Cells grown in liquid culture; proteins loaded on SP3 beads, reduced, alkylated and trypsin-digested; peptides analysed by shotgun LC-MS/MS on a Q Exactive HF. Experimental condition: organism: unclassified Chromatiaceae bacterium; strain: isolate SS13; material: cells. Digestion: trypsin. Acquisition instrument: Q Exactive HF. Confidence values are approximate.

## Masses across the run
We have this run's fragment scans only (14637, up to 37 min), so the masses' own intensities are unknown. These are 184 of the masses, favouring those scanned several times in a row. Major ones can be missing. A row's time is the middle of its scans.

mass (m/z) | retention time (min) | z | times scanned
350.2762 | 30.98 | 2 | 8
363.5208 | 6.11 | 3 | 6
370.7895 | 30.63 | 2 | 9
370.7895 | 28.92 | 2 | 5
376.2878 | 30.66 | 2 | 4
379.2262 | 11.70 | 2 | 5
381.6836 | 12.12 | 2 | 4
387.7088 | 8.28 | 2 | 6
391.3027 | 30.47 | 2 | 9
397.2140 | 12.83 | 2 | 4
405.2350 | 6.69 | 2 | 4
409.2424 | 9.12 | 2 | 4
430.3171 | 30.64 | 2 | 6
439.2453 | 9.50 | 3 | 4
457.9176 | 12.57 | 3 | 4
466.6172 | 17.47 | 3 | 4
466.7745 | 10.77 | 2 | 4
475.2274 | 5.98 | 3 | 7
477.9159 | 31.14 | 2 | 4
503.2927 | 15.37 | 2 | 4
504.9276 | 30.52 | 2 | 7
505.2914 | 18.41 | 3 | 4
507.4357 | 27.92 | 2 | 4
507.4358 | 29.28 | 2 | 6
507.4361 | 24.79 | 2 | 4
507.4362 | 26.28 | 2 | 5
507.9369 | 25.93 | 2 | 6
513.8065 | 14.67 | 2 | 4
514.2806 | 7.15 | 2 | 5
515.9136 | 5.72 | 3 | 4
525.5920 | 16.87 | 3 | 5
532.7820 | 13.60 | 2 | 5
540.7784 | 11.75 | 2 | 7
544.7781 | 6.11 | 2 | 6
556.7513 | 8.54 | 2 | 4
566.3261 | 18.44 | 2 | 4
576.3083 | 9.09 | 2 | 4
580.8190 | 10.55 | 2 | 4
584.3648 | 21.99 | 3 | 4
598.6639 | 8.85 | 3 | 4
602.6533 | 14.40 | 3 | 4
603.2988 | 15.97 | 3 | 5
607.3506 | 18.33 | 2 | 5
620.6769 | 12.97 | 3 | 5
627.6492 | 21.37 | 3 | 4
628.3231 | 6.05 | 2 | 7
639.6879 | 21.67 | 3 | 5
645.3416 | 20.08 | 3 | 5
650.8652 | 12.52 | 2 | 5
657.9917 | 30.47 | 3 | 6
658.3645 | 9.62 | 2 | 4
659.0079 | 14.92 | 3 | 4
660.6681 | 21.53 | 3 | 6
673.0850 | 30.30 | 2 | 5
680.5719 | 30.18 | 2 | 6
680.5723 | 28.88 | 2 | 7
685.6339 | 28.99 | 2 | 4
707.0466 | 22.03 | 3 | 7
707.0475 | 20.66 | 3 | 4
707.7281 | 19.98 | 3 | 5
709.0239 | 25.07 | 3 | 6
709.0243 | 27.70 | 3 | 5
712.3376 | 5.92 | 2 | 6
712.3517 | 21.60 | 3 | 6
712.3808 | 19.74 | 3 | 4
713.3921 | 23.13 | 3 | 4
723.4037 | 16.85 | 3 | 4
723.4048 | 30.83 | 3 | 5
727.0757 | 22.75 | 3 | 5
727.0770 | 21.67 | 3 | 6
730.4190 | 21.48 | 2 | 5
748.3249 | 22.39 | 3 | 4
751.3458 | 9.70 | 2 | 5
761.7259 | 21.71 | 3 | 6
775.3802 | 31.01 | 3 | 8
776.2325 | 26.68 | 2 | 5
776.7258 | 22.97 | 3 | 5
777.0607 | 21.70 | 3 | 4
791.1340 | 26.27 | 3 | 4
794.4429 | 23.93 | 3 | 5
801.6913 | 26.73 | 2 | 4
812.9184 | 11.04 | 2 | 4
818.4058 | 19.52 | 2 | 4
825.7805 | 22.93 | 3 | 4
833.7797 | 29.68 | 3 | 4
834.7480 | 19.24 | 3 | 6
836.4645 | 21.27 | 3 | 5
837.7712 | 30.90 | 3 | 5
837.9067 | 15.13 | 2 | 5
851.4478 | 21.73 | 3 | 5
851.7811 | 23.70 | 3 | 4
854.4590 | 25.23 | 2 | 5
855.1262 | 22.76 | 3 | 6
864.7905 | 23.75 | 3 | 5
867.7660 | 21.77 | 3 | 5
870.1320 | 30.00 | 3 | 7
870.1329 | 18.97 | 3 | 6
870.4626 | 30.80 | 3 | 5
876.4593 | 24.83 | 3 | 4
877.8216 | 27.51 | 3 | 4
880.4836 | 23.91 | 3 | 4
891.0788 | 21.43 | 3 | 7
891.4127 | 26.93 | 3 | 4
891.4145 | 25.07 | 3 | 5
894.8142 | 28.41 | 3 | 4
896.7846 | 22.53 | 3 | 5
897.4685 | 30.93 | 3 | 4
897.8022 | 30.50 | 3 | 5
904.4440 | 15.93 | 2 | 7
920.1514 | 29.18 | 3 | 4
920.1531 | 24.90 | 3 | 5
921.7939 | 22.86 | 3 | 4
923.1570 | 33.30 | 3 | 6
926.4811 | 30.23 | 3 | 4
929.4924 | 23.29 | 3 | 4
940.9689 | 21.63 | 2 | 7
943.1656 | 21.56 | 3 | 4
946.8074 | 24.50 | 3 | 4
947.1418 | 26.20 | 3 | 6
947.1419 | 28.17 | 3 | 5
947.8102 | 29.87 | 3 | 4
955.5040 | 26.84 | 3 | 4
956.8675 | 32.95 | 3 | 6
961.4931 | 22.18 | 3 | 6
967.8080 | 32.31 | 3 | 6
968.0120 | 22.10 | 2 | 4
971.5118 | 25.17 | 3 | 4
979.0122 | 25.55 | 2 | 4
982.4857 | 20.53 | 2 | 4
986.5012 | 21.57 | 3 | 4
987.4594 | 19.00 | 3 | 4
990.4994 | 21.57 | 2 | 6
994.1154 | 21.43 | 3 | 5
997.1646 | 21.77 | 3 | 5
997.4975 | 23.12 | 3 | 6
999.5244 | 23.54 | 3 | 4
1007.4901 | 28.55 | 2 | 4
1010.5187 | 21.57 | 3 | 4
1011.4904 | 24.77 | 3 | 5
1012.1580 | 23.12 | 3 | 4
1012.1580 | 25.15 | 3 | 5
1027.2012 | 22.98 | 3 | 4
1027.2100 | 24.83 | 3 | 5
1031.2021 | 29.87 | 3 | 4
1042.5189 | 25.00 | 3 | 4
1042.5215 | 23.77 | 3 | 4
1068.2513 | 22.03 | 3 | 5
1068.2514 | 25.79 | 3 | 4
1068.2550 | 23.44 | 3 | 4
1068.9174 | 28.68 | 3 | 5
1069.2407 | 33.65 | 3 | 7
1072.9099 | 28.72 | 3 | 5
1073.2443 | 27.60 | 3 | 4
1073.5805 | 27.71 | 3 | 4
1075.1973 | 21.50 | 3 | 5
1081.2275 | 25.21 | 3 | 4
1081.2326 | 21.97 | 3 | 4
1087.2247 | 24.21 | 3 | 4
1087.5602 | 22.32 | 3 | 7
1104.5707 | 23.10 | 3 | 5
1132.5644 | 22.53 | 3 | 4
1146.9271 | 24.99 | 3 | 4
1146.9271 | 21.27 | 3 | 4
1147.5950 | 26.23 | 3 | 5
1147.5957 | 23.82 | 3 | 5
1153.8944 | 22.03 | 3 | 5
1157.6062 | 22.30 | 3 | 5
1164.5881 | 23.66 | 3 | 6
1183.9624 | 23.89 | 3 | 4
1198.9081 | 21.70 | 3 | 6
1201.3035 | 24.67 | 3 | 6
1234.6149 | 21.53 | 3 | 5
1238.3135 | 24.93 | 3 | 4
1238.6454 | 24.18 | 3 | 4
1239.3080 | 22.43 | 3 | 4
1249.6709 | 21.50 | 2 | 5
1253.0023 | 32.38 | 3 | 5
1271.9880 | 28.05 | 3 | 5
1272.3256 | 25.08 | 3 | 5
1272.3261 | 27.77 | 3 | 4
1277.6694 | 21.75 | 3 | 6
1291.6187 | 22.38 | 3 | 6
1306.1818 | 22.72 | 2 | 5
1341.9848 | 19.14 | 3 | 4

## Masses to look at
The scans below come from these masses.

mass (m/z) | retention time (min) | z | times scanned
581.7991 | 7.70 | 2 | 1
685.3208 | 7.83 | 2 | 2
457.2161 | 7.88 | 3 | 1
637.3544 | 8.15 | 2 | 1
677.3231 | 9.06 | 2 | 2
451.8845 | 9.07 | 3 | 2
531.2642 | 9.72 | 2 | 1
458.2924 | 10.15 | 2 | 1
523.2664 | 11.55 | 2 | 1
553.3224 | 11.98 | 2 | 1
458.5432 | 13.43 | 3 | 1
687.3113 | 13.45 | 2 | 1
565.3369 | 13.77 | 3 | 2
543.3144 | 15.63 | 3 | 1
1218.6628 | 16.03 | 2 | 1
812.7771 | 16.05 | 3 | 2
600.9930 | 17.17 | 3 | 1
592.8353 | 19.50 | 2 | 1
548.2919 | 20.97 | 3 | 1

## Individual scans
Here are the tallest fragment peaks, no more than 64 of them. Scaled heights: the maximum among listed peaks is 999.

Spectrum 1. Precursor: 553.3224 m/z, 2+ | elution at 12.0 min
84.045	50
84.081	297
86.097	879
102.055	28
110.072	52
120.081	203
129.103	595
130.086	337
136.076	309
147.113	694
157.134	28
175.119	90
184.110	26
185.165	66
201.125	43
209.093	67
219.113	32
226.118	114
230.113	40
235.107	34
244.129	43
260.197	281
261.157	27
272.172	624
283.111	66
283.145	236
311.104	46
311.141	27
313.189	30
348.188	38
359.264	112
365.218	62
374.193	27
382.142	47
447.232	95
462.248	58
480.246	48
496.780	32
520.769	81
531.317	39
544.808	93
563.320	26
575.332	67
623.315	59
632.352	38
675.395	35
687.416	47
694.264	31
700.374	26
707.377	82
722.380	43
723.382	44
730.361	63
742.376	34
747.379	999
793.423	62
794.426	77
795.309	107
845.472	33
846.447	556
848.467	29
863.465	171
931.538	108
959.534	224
Fragment ions:
84.081: imm(K-17)
86.097: imm(L/I)
129.103: y1-18
130.086: y1-17
136.076: imm(Y)
147.113: y1
235.107: internal YA
260.197: y2
313.189: internal AAIG
359.264: y3
374.193: b7^2+
462.248: b4
531.317: y5
544.808: precursor-17^2+
575.332: b5
632.352: b6
747.379: b7
846.447: b8
931.538: a9
959.534: b9
Interpretation: RYAAIGDVIK - very strong, 98%
Looks chimeric with: M[+15.9949]YAVFQSGGK, charge 2, m/z 552.26; its peaks: y3 261.157, b2 311.104, y4 348.188, b3 382.142, y6 623.315, y7 722.380, y8 793.423

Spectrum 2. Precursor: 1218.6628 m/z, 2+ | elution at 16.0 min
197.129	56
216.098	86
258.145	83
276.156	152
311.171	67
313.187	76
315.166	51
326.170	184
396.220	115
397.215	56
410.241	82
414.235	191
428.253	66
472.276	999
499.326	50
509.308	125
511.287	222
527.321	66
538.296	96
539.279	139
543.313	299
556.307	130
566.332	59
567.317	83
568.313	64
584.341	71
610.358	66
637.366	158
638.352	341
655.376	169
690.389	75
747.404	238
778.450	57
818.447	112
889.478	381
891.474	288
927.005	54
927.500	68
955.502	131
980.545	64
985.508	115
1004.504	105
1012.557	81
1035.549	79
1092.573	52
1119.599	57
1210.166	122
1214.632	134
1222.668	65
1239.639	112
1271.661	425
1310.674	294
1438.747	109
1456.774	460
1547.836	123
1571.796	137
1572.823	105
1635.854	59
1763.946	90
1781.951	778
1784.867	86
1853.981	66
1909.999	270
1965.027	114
Fragment ions:
197.129: internal PV
216.098: internal NT
258.145: y2-18
276.156: y2
313.187: b3
315.166: internal VNT
326.170: internal PID
396.220: b4-18
397.215: b4-17
414.235: b4
428.253: internal VNTL
472.276: y4
499.326: a5
509.308: b5-18
511.287: internal PIDGK
527.321: b5
543.313: y5
566.332: b6-18
567.317: b6-17
584.341: b6
637.366: b7-18
638.352: b7-17
655.376: b7
690.389: y6
747.404: y7
818.447: y8
889.478: y9
891.474: y18^2+
927.005: y19^2+
927.500: y19^2+ 13C
955.502: y20^2+
980.545: b10
1004.504: y10
1119.599: y23^2+
1210.166: precursor-17^2+
1214.632: y12
1222.668: b13
1271.661: y13
1438.747: y15-18
1456.774: y15
1547.836: b16
1571.796: y16
1763.946: y18-18
1781.951: y18
1909.999: y20
1965.027: b21
Interpretation: VVNTLGAPIDGKGPIDAAGFAPVEK - very strong, 99%

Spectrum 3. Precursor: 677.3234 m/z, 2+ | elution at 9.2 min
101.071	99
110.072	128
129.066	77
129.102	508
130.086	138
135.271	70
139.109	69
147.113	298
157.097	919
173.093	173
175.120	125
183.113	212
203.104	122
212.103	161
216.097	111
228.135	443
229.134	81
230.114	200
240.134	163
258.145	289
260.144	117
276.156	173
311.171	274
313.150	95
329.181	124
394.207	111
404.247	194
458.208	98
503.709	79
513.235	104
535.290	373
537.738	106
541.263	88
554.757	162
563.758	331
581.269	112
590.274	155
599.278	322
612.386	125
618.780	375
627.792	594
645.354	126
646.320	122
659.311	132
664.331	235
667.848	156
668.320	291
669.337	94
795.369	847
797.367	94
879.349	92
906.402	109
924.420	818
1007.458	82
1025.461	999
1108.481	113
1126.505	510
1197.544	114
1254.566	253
Fragment ions:
101.071: internal GA-28
129.066: internal GA
129.102: a2
130.086: y1-17
147.113: y1
157.097: b2
173.093: internal AT
203.104: internal TT
212.103: internal GAT-18
228.135: b3
230.114: internal GAT
258.145: y2-18
260.144: internal MK
276.156: y2
311.171: b4-18
329.181: b4
404.247: y3
513.235: y8^2+
535.290: y4
541.263: b6-18
554.757: y9-18^2+
563.758: y9^2+
590.274: y10-18^2+
599.278: y10^2+
618.780: y11-18^2+
627.792: y11^2+
646.320: y5-18
664.331: y5
668.320: precursor-18^2+
795.369: y6
906.402: y7-18
924.420: y7
1007.458: y8-18
1025.461: y8
1108.481: y9-18
1126.505: y9
1197.544: y10
1254.566: y11
Interpretation: VGATTEMEMKEK - very strong, 99%

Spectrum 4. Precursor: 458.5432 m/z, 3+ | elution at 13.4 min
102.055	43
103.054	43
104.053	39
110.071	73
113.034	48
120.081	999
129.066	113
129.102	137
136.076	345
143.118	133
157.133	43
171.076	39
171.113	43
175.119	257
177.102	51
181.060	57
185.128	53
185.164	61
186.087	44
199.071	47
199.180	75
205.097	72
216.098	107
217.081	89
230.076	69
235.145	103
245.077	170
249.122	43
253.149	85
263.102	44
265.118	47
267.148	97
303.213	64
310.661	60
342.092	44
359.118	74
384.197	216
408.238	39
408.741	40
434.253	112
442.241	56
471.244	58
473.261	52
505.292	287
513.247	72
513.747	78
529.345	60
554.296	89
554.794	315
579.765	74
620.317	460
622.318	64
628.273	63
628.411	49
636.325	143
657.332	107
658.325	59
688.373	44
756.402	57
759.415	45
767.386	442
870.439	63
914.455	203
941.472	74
Fragment ions:
102.055: imm(E)
104.053: imm(M)
120.081: imm(F)
175.119: y1
199.071: b2-17
216.098: b2
217.081: internal DE-28
230.076: internal ND
245.077: internal DE
253.149: y4^2+
263.102: internal FD
303.213: y2
310.661: y5^2+
359.118: internal NDE
384.197: y6^2+
434.253: y3
505.292: y4
513.247: y8-18^2+
513.747: y8-18^2+ 13C
579.765: y9^2+
620.317: y5
628.273: y10-17^2+
767.386: y6
914.455: y7
Interpretation: TNDEFFDAMKR - very strong, 99%

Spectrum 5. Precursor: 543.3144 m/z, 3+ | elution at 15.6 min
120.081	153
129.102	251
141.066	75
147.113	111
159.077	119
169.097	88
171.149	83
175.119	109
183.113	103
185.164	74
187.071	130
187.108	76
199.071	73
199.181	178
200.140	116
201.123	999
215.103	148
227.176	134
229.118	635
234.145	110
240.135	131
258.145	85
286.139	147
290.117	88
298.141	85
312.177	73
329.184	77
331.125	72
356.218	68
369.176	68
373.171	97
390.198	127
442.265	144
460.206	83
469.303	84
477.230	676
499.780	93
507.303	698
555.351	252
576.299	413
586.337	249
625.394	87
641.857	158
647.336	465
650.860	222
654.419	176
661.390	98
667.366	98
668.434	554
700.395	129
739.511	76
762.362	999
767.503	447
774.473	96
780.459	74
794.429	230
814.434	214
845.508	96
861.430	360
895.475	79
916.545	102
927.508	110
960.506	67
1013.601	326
Fragment ions:
129.102: y1-18
147.113: y1
159.077: internal DA-28
169.097: internal VS-18
183.113: b2-17
187.071: internal DA
187.108: internal VS
199.181: internal IL-28
200.140: b2
215.103: internal VD
227.176: internal IL
258.145: y2-18
286.139: internal VDA
329.184: b3
331.125: internal SNE
356.218: internal EIL
373.171: y3-17
390.198: y3
442.265: b4
460.206: y4-17
469.303: internal EILL
477.230: y4
555.351: b5
576.299: y5
647.336: y6
668.434: b6
739.511: a7
762.362: y7
767.503: b7
861.430: y8
960.506: y9
Interpretation: AKEILLVVDAVSNEK - very strong, 99%

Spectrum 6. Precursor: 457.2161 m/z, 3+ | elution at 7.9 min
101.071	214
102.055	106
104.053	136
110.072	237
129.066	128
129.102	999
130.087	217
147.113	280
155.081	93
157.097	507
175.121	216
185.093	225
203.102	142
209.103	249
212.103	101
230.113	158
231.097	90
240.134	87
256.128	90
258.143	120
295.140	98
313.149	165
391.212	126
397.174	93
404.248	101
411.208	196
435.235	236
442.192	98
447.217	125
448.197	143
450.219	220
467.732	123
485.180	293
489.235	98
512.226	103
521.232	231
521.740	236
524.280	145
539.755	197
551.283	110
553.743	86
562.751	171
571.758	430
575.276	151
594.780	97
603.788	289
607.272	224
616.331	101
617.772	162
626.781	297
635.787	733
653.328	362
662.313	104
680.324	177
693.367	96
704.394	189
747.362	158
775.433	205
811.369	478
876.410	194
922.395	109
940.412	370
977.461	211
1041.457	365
Compared with scan 3, the neutral mass is about 15.99 Da heavier. The peaks in common include scan 3's b2, y1 and y3. Moved by the same mass: that scan's y4 to 551.283, y5 to 680.324, y6 to 811.369, y7 to 940.412, y8 to 1041.457.
Fragment ions:
101.071: internal GA-28
102.055: imm(E)
104.053: imm(M)
129.066: internal GA
129.102: a2
130.087: y1-17
147.113: y1
157.097: b2
185.093: internal TT-18
203.102: internal TT
212.103: internal GAT-18
230.113: internal GAT
231.097: internal TE
258.143: y2-18
404.248: y3
489.235: y8-64^2+
512.226: y8-18^2+
521.232: y8^2+
539.755: y9-64^2+
551.283: y4
562.751: y9-18^2+
571.758: y9^2+
575.276: y10-64^2+
603.788: y11-64^2+
607.272: y10^2+
616.331: y5-64
626.781: y11-18^2+
635.787: y11^2+
662.313: y5-18
680.324: y5
811.369: y6
876.410: y7-64
922.395: y7-18
940.412: y7
977.461: y8-64
1041.457: y8
Interpretation: VGATTEMEM[+15.9949]KEK - very strong, 99%

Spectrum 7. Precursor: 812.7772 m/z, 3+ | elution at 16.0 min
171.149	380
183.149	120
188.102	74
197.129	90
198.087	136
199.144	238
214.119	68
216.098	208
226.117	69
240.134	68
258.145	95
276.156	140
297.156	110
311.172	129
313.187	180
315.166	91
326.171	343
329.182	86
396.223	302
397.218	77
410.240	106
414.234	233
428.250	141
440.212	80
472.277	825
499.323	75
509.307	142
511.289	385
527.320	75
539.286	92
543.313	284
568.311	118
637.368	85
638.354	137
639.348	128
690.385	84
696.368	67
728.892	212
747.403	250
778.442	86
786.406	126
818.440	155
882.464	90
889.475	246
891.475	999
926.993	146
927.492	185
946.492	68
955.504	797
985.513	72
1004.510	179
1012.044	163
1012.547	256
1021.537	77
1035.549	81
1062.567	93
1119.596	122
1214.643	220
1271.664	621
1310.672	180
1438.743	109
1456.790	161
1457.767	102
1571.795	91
The same neutral mass as scan 2, in a different charge state and at about the same time. Shared peaks include scan 2's y12, y13, y15, y16, y18^2+, y19^2+, y20^2+ and y23^2+.
Fragment ions:
171.149: a2
188.102: internal NT-28
197.129: internal PV
198.087: internal NT-18
199.144: b2
214.119: internal VN
216.098: internal NT
226.117: internal GAP
258.145: y2-18
276.156: y2
297.156: internal VNT-18
311.172: internal NTL-18
313.187: b3
315.166: internal VNT
326.171: internal PID
329.182: internal NTL
396.223: b4-18
414.234: b4
428.250: internal VNTL
472.277: y4
499.323: a5
509.307: b5-18
511.289: internal PIDGK
527.320: b5
543.313: y5
568.311: internal PIDGKG
637.368: b7-18
638.354: b7-17
690.385: y6
728.892: y15^2+
747.403: y7
786.406: y16^2+
818.440: y8
882.464: y18-18^2+
889.475: y9
891.475: y18^2+
926.993: y19^2+
927.492: y19^2+ 13C
946.492: y20-18^2+
955.504: y20^2+
1004.510: y10
1012.044: y21^2+
1012.547: y21^2+ 13C
1062.567: y22^2+
1119.596: y23^2+
1214.643: y12
1271.664: y13
1456.790: y15
1571.795: y16
Interpretation: VVNTLGAPIDGKGPIDAAGFAPVEK - very strong, 99%

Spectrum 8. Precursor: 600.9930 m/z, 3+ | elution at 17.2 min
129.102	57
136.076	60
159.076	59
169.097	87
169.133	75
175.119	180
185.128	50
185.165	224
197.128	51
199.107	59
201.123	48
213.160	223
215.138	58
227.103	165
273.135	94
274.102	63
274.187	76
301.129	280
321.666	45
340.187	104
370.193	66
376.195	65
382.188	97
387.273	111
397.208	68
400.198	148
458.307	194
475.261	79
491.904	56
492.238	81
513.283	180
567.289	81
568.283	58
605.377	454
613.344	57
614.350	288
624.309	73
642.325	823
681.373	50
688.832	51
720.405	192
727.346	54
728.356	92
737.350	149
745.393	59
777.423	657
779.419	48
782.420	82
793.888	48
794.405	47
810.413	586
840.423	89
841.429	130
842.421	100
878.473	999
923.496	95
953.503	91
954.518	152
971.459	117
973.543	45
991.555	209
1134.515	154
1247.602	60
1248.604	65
Fragment ions:
136.076: imm(Y)
159.076: internal TG
169.097: internal PA
175.119: y1
185.128: internal AI
185.165: internal VL-28
197.128: internal IT-18
199.107: internal EP-28
213.160: internal VL
215.138: internal IT
227.103: internal EP
273.135: a2
274.102: internal TGD
274.187: y2
301.129: b2
321.666: b5^2+
340.187: internal LEP
370.193: b6^2+
382.188: b3-18
387.273: y3
400.198: b3
458.307: y4
513.283: b4
605.377: y5
624.309: b5-18
642.325: b5
720.405: y6
777.423: y7
782.420: a7
810.413: b7
878.473: y8
923.496: b8
973.543: y9-18
991.555: y9
Interpretation: HYVLEPAITGDFAIVR - very strong, 99%

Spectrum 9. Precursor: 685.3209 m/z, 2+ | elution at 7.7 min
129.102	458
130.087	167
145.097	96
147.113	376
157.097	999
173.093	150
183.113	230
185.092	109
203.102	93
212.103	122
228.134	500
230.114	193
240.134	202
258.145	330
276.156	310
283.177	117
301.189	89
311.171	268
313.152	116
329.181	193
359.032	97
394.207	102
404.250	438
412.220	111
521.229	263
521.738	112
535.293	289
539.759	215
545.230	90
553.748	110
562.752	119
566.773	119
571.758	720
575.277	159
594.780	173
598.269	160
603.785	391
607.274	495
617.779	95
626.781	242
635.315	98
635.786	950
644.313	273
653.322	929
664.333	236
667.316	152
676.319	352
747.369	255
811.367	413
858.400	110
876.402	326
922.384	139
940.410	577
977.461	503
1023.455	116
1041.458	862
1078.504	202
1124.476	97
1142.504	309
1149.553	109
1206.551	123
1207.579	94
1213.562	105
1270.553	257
Same neutral mass as scan 6, in a different charge state and at about the same time. A modification may sit on another residue here, which would move the fragments between the two sites. Recurring here: scan 6's y3, y6, y7, y8, y8^2+, y9^2+, y10^2+ and y11^2+.
Fragment ions:
129.102: a2
130.087: y1-17
145.097: internal AT-28
147.113: y1
157.097: b2
173.093: internal AT
185.092: internal TT-18
203.102: internal TT
212.103: internal GAT-18
228.134: b3
230.114: internal GAT
258.145: y2-18
276.156: y2
301.189: a4
311.171: b4-18
329.181: b4
404.250: y3
412.220: b5-18
521.229: y8^2+
535.293: y4
539.759: y9-64^2+
562.752: y9-18^2+
571.758: y9^2+
575.277: y10-64^2+
598.269: y10-18^2+
603.785: y11-64^2+
607.274: y10^2+
626.781: y11-18^2+
635.786: y11^2+
653.322: precursor-64^2+
664.333: y5
676.319: precursor-18^2+
747.369: y6-64
811.367: y6
940.410: y7
977.461: y8-64
1023.455: y8-18
1041.458: y8
1078.504: y9-64
1142.504: y9
1270.553: y11
Interpretation: VGATTEM[+15.9949]EMKEK - very strong, 99%

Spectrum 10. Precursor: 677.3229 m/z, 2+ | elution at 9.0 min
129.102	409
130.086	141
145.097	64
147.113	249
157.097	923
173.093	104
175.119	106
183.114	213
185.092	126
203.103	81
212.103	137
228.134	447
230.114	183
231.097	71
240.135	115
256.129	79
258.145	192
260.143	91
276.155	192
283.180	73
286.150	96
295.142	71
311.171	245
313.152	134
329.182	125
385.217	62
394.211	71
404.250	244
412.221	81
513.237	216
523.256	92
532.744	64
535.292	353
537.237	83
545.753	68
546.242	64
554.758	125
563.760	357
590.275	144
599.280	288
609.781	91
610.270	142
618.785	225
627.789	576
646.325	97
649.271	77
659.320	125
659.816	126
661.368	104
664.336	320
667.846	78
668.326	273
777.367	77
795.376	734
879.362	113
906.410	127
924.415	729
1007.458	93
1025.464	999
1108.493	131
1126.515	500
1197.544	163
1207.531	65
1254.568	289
Same precursor as scan 3 and at about the same time. Recurring here: that scan's y8, y8^2+, y9, y9^2+, y10, y10^2+, y11 and y11^2+.
Fragment ions:
129.102: a2
130.086: y1-17
145.097: internal AT-28
147.113: y1
157.097: b2
173.093: internal AT
185.092: internal TT-18
203.103: internal TT
212.103: internal GAT-18
228.134: b3
230.114: internal GAT
231.097: internal TE
258.145: y2-18
260.143: internal MK
276.155: y2
311.171: b4-18
329.182: b4
404.250: y3
412.221: b5-18
513.237: y8^2+
535.292: y4
554.758: y9-18^2+
563.760: y9^2+
590.275: y10-18^2+
599.280: y10^2+
618.785: y11-18^2+
627.789: y11^2+
646.325: y5-18
664.336: y5
777.367: y6-18
795.376: y6
906.410: y7-18
924.415: y7
1007.458: y8-18
1025.464: y8
1108.493: y9-18
1126.515: y9
1197.544: y10
1207.531: b11
1254.568: y11
Interpretation: VGATTEMEMKEK - very strong, 99%

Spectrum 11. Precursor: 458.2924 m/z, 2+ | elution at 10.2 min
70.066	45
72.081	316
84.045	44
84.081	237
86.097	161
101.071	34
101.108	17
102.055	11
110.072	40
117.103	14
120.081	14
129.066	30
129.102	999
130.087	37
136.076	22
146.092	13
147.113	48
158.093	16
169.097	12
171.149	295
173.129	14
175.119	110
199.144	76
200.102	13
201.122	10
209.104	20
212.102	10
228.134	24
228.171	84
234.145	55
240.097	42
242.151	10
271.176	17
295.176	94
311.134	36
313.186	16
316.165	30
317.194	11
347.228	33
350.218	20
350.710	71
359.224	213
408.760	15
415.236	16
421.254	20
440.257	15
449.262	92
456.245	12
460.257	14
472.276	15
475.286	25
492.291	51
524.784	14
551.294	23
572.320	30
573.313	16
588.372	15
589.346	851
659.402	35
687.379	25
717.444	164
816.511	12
Fragment ions:
70.066: imm(P)
72.081: imm(V)
84.081: imm(K-17)
101.108: imm(K)
120.081: imm(F)
158.093: y1-17
169.097: internal PA
171.149: a2
175.119: y1
199.144: b2
228.171: internal VK
295.176: y5^2+
313.186: b6-17^2+
316.165: internal PAF
350.710: y6-17^2+
359.224: y6^2+
408.760: y7^2+
415.236: internal PAFV
421.254: y3
492.291: y4
572.320: y5-17
589.346: y5
717.444: y6
816.511: y7
Interpretation: VVKPAFVR - very strong, 99%

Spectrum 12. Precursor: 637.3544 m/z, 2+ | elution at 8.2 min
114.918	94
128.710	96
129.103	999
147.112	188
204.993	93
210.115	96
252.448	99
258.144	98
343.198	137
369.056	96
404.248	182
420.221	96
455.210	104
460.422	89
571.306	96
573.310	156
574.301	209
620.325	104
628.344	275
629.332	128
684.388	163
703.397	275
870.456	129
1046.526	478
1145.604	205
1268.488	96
Fragment ions:
129.103: y1-18
147.112: y1
258.144: y2-18
343.198: b3
404.248: y3
455.210: b4-17
571.306: b5
573.310: y10^2+
628.344: precursor-18^2+
684.388: b6
703.397: y6
870.456: b8
1046.526: y9
1145.604: y10
Interpretation: KVDEVLADKEK - very strong, 99%

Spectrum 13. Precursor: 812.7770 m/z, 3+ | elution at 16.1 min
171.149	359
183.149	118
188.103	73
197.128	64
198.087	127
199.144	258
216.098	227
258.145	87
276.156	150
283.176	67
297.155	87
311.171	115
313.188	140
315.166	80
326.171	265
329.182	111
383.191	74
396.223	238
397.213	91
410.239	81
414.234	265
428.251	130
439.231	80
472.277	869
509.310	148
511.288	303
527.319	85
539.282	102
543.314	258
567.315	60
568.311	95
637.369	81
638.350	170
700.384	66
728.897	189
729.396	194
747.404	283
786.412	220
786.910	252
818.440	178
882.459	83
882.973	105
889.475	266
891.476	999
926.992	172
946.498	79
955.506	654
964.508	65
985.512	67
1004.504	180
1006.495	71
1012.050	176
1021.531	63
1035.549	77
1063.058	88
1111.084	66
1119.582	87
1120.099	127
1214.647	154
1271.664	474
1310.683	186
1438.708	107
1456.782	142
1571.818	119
Same precursor as scan 7 and at about the same time. Recurring here: that scan's y15^2+, y16, y16^2+, y18^2+, y19^2+, y20^2+, y21^2+ and y23^2+.
Fragment ions:
171.149: a2
188.103: internal NT-28
197.128: internal PV
198.087: internal NT-18
199.144: b2
216.098: internal NT
258.145: y2-18
276.156: y2
283.176: internal KGP
297.155: internal VNT-18
311.171: internal NTL-18
313.188: b3
315.166: internal VNT
326.171: internal PID
329.182: internal NTL
383.191: internal PIDG
396.223: b4-18
397.213: b4-17
414.234: b4
428.251: internal VNTL
472.277: y4
509.310: b5-18
511.288: internal PIDGK
527.319: b5
543.314: y5
567.315: b6-17
568.311: internal PIDGKG
637.369: b7-18
638.350: b7-17
700.384: y14^2+
728.897: y15^2+
729.396: y7-18
747.404: y7
786.412: y16^2+
786.910: y16^2+ 13C
818.440: y8
889.475: y9
891.476: y18^2+
926.992: y19^2+
946.498: y20-18^2+
955.506: y20^2+
1004.504: y10
1012.050: y21^2+
1111.084: y23-17^2+
1119.582: y23^2+
1214.647: y12
1271.664: y13
1456.782: y15
1571.818: y16
Interpretation: VVNTLGAPIDGKGPIDAAGFAPVEK - very strong, 99%

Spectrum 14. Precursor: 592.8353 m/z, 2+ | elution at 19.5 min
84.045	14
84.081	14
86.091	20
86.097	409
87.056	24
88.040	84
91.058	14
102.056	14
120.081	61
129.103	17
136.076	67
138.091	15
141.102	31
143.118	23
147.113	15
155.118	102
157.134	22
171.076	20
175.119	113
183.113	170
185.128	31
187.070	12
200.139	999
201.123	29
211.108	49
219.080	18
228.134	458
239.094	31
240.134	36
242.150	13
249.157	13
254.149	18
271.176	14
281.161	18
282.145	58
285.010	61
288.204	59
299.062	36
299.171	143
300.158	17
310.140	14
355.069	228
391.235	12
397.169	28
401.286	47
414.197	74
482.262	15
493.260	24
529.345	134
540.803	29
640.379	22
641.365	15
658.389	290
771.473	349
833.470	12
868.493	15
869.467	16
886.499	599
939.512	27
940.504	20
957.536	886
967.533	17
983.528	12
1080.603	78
Fragment ions:
84.045: imm(E-18)
86.097: imm(L/I)
87.056: a1
88.040: imm(D)
102.056: imm(E)
157.134: internal LA-28
175.119: y1
185.128: internal LA
187.070: internal AD
200.139: a2
211.108: b2-17
228.134: b2
242.150: internal QI
271.176: a3
281.161: b3-18
282.145: b3-17
288.204: y2
299.171: b3
397.169: b4-17
401.286: y3
414.197: b4
529.345: y4
640.379: y5-18
641.365: y5-17
658.389: y5
771.473: y6
868.493: y7-18
869.467: y7-17
886.499: y7
940.504: y8-17
957.536: y8
Interpretation: NLADIEQIIR - very strong, 99%

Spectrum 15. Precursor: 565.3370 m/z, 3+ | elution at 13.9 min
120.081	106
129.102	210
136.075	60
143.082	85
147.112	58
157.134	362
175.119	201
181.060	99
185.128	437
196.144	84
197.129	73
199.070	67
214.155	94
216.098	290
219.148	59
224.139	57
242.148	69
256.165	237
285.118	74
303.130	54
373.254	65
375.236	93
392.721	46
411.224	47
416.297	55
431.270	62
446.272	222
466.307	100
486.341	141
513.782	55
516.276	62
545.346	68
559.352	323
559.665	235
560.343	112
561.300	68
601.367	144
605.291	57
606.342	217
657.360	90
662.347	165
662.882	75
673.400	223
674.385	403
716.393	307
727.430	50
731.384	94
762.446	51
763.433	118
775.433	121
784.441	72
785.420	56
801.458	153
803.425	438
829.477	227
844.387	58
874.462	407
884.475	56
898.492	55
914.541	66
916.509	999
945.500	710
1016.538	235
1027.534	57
Fragment ions: -
Interpretation: not identified

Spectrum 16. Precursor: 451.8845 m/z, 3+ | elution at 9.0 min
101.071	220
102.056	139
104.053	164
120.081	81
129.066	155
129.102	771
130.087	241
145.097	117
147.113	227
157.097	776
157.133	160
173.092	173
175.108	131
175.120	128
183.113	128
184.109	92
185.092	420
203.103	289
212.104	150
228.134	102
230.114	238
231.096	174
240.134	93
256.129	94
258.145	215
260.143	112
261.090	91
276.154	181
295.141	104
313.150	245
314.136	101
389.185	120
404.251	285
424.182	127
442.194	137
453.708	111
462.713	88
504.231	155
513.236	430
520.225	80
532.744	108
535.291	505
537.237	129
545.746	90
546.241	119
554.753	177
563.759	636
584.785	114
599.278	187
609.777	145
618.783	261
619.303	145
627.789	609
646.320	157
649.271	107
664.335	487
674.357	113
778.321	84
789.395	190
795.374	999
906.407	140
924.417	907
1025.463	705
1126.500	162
Same neutral mass as scan 10, in a different charge state and at about the same time. The peaks in common include that scan's y5, y6, y7, y8, y8^2+, y9^2+, y10^2+ and y11^2+.
Fragment ions:
101.071: internal GA-28
102.056: imm(E)
104.053: imm(M)
129.066: internal GA
129.102: a2
130.087: y1-17
145.097: internal AT-28
147.113: y1
157.097: b2
173.092: internal AT
175.108: internal TT-28
185.092: internal TT-18
203.103: internal TT
212.104: internal GAT-18
228.134: b3
230.114: internal GAT
231.096: internal TE
258.145: y2-18
260.143: internal MK
261.090: internal EM
276.154: y2
389.185: y6-18^2+
404.251: y3
453.708: y7-18^2+
462.713: y7^2+
504.231: y8-18^2+
513.236: y8^2+
520.225: internal MEMK
535.291: y4
554.753: y9-18^2+
563.759: y9^2+
599.278: y10^2+
618.783: y11-18^2+
627.789: y11^2+
646.320: y5-18
664.335: y5
795.374: y6
906.407: y7-18
924.417: y7
1025.463: y8
Interpretation: VGATTEMEMKEK - very strong, 99%

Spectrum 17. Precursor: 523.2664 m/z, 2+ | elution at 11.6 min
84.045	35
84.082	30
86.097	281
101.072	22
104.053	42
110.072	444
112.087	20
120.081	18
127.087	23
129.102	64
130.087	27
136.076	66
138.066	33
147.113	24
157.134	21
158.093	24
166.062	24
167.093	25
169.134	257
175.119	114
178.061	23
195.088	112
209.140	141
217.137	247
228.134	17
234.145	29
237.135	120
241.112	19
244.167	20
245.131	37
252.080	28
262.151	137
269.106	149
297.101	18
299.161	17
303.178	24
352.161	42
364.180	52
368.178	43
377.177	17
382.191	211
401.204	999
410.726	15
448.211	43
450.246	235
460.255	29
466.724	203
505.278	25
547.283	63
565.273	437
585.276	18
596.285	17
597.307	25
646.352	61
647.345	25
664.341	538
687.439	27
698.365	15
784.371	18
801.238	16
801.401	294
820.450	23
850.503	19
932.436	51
Fragment ions:
84.045: imm(Q-17)
86.097: imm(L/I)
101.072: imm(Q)
104.053: imm(M)
110.072: imm(H)
112.087: imm(R-17)
120.081: imm(F)
158.093: y1-17
175.119: y1
209.140: internal HV-28
217.137: a2
237.135: internal HV
241.112: internal MH-28
245.131: b2
269.106: internal MH
303.178: y2
352.161: internal HVD
364.180: b3-18
368.178: internal MHV
382.191: b3
401.204: y6^2+
450.246: y3
466.724: y7^2+
565.273: y4
596.285: b5
664.341: y5
784.371: y6-17
801.401: y6
932.436: y7
Interpretation: IMHVDFQR - very strong, 99%
Looks chimeric with: KRPFYQVVVADSR, charge 3, m/z 522.29; its peaks: y2 262.151, y3 377.177, y5 547.283, y6 646.352, b6 820.450

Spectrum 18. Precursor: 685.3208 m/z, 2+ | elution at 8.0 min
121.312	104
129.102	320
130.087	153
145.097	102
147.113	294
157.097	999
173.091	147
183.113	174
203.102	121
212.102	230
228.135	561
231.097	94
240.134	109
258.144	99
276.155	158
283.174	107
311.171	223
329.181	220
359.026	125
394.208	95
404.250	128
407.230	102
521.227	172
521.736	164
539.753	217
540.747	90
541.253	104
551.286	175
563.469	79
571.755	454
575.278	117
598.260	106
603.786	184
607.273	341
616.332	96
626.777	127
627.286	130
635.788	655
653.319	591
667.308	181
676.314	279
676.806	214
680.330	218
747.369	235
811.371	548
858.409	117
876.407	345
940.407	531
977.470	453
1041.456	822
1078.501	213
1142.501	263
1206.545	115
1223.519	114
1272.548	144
Same precursor as scan 9 and at about the same time. A modification may sit on another residue here, which would move the fragments between the two sites. Shared peaks include scan 9's y6, y7, y8, y8^2+, y9, y9^2+, y10^2+ and y11^2+.
Fragment ions:
129.102: a2
130.087: y1-17
145.097: internal AT-28
147.113: y1
157.097: b2
173.091: internal AT
203.102: internal TT
228.135: b3
231.097: internal TE
258.144: y2-18
276.155: y2
311.171: b4-18
329.181: b4
404.250: y3
521.227: y8^2+
539.753: y9-64^2+
541.253: b6-18
551.286: y4
571.755: y9^2+
575.278: y10-64^2+
598.260: y10-18^2+
603.786: y11-64^2+
607.273: y10^2+
616.332: y5-64
626.777: y11-18^2+
635.788: y11^2+
653.319: precursor-64^2+
676.314: precursor-18^2+
676.806: precursor-17^2+
680.330: y5
747.369: y6-64
811.371: y6
876.407: y7-64
940.407: y7
1041.456: y8
1078.501: y9-64
1142.501: y9
1223.519: b11
Interpretation: VGATTEMEM[+15.9949]KEK - very strong, 99%

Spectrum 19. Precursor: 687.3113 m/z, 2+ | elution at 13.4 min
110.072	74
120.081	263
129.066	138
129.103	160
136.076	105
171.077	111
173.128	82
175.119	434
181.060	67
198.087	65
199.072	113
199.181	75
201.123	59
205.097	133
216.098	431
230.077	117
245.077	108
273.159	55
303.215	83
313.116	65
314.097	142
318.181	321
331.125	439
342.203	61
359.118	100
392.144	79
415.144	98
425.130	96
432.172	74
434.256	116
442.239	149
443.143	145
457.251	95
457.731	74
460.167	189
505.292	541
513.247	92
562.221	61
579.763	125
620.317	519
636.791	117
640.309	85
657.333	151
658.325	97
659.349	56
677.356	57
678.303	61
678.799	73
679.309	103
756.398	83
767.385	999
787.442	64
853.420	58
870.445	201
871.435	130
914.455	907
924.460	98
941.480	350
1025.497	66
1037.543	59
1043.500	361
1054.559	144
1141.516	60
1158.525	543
Same neutral mass as scan 4, in a different charge state and at about the same time. Shared peaks include that scan's y1, y2, y3, y4, y5, y6, y7 and y9^2+.
Fragment ions:
120.081: imm(F)
175.119: y1
198.087: b2-18
199.072: b2-17
216.098: b2
230.077: internal ND
245.077: internal DE
303.215: y2
313.116: b3-18
314.097: b3-17
331.125: b3
359.118: internal NDE
392.144: internal DEF
432.172: a4
434.256: y3
443.143: b4-17
457.731: y7^2+
460.167: b4
505.292: y4
513.247: y8-18^2+
579.763: y9^2+
620.317: y5
636.791: y10^2+
678.303: precursor-18^2+
678.799: precursor-17^2+
767.385: y6
914.455: y7
1025.497: y8-18
1043.500: y8
1158.525: y9
Interpretation: TNDEFFDAMKR - very strong, 99%

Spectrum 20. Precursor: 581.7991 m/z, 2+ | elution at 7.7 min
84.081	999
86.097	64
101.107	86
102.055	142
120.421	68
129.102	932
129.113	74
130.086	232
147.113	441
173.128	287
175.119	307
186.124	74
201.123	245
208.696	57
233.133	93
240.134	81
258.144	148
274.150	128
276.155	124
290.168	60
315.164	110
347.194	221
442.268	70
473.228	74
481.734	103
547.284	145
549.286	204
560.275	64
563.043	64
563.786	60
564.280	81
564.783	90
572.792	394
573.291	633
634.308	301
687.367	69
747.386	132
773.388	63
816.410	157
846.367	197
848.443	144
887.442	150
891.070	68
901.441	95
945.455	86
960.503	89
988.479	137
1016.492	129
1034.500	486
Fragment ions:
84.081: imm(K-17)
86.097: imm(L/I)
101.107: a1
102.055: imm(E)
129.102: y1-18
130.086: y1-17
147.113: y1
173.128: internal LS-28
186.124: b2
201.123: internal LS
258.144: y2-18
276.155: y2
315.164: b3
347.194: y3
572.792: precursor-18^2+
573.291: precursor-17^2+
634.308: y6
687.367: b7
747.386: y7
816.410: b8
848.443: y8
887.442: b9
1016.492: b10
1034.500: y10
Interpretation: KGETLSAEAEK - very strong, 99%

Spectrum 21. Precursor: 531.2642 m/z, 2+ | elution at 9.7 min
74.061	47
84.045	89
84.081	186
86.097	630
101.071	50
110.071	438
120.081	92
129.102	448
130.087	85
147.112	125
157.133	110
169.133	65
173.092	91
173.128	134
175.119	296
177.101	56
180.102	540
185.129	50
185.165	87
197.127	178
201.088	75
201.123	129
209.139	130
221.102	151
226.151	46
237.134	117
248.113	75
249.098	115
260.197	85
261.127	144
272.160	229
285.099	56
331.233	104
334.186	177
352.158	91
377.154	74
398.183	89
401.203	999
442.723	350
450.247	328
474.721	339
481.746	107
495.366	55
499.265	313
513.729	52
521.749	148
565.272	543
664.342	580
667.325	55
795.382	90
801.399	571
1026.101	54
Against scan 17, the neutral mass is about 16.00 Da heavier. Recurring here: that scan's y1, y3, y4, y5, y6 and y6^2+. Shifted by that mass, divided by the ion's charge: scan 17's b2 to 261.127, b3 to 398.183, y7^2+ to 474.721.
Fragment ions:
84.045: imm(Q-17)
86.097: imm(L/I)
101.071: imm(Q)
110.071: imm(H)
120.081: imm(F)
175.119: y1
197.127: b2-64
209.139: internal HV-28
237.134: internal HV
261.127: b2
285.099: internal M[+15.9949]H
334.186: b3-64
352.158: internal HVD
398.183: b3
401.203: y6^2+
442.723: y7-64^2+
450.247: y3
474.721: y7^2+
499.265: precursor-64^2+
565.272: y4
664.342: y5
801.399: y6
Interpretation: IM[+15.9949]HVDFQR - very strong, 99%

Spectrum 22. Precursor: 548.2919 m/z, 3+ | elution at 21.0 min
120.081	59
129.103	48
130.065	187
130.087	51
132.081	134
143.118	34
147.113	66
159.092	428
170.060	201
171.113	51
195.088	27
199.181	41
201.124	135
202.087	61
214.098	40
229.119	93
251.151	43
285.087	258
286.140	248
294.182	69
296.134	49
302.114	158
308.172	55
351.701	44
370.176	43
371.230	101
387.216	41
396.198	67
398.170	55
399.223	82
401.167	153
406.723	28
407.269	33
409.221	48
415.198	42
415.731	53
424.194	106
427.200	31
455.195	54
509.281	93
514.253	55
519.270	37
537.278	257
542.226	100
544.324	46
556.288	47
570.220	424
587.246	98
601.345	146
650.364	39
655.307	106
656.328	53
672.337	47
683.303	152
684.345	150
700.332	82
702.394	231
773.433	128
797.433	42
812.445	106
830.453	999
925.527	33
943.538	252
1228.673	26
Fragment ions:
120.081: imm(F)
129.103: y1-18
130.087: y1-17
143.118: internal LG-28
147.113: y1
159.092: imm(W)
171.113: internal LG
195.088: internal GH
201.124: internal DL-28
229.119: internal DL
251.151: internal HL
286.140: internal DLG
294.182: y2
296.134: internal TGH
302.114: b2
308.172: internal GHL
351.701: y6^2+
387.216: y7^2+
399.223: internal LGDI
401.167: internal DLGD
406.723: y8-18^2+
407.269: y3
409.221: internal TGHL
415.198: b3
415.731: y8^2+
544.324: y4
587.246: b5
601.345: y5
672.337: a6
700.332: b6
702.394: y6
773.433: y7
812.445: y8-18
830.453: y8
925.527: y9-18
943.538: y9
1228.673: y12
Interpretation: WDLGDIIGATGHLFK - very strong, 99%

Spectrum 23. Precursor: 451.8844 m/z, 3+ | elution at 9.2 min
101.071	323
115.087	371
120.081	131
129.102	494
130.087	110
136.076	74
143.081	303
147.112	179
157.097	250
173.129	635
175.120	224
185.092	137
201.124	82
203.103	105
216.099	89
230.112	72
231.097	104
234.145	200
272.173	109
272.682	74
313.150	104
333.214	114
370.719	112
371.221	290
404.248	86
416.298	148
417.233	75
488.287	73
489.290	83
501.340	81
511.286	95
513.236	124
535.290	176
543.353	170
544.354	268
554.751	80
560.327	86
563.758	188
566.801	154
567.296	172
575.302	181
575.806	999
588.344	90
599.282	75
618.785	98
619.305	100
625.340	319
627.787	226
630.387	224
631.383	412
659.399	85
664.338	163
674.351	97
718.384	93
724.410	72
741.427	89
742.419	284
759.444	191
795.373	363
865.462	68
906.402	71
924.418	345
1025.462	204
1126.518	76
Same neutral mass as scan 10, at another charge and at about the same time. The peaks in common include that scan's y6, y7, y8, y8^2+, y9, y9^2+, y10^2+ and y11^2+.
Fragment ions:
129.102: a2
130.087: y1-17
147.112: y1
157.097: b2
230.112: internal GAT
404.248: y3
513.236: y8^2+
535.290: y4
554.751: y9-18^2+
563.758: y9^2+
599.282: y10^2+
618.785: y11-18^2+
627.787: y11^2+
664.338: y5
795.373: y6
906.402: y7-18
924.418: y7
1025.462: y8
1126.518: y9
Interpretation: VGATTEMEMKEK - very strong, 99%

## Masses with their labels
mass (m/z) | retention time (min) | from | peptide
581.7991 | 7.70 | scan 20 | KGETLSAEAEK
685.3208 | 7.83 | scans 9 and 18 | VGATTEMEM[+15.9949]KEK
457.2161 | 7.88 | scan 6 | VGATTEMEM[+15.9949]KEK
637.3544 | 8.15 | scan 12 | KVDEVLADKEK
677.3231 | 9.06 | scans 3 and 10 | VGATTEMEMKEK
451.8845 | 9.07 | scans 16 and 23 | VGATTEMEMKEK
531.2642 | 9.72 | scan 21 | IM[+15.9949]HVDFQR
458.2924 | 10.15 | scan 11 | VVKPAFVR
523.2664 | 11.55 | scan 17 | IMHVDFQR
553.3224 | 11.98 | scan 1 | RYAAIGDVIK
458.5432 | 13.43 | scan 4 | TNDEFFDAMKR
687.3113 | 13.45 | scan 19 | TNDEFFDAMKR
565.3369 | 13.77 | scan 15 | unlabelled
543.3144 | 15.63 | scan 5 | AKEILLVVDAVSNEK
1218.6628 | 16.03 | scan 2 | VVNTLGAPIDGKGPIDAAGFAPVEK
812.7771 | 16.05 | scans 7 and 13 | VVNTLGAPIDGKGPIDAAGFAPVEK
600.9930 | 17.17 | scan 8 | HYVLEPAITGDFAIVR
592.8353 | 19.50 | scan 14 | NLADIEQIIR
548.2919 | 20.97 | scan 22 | WDLGDIIGATGHLFK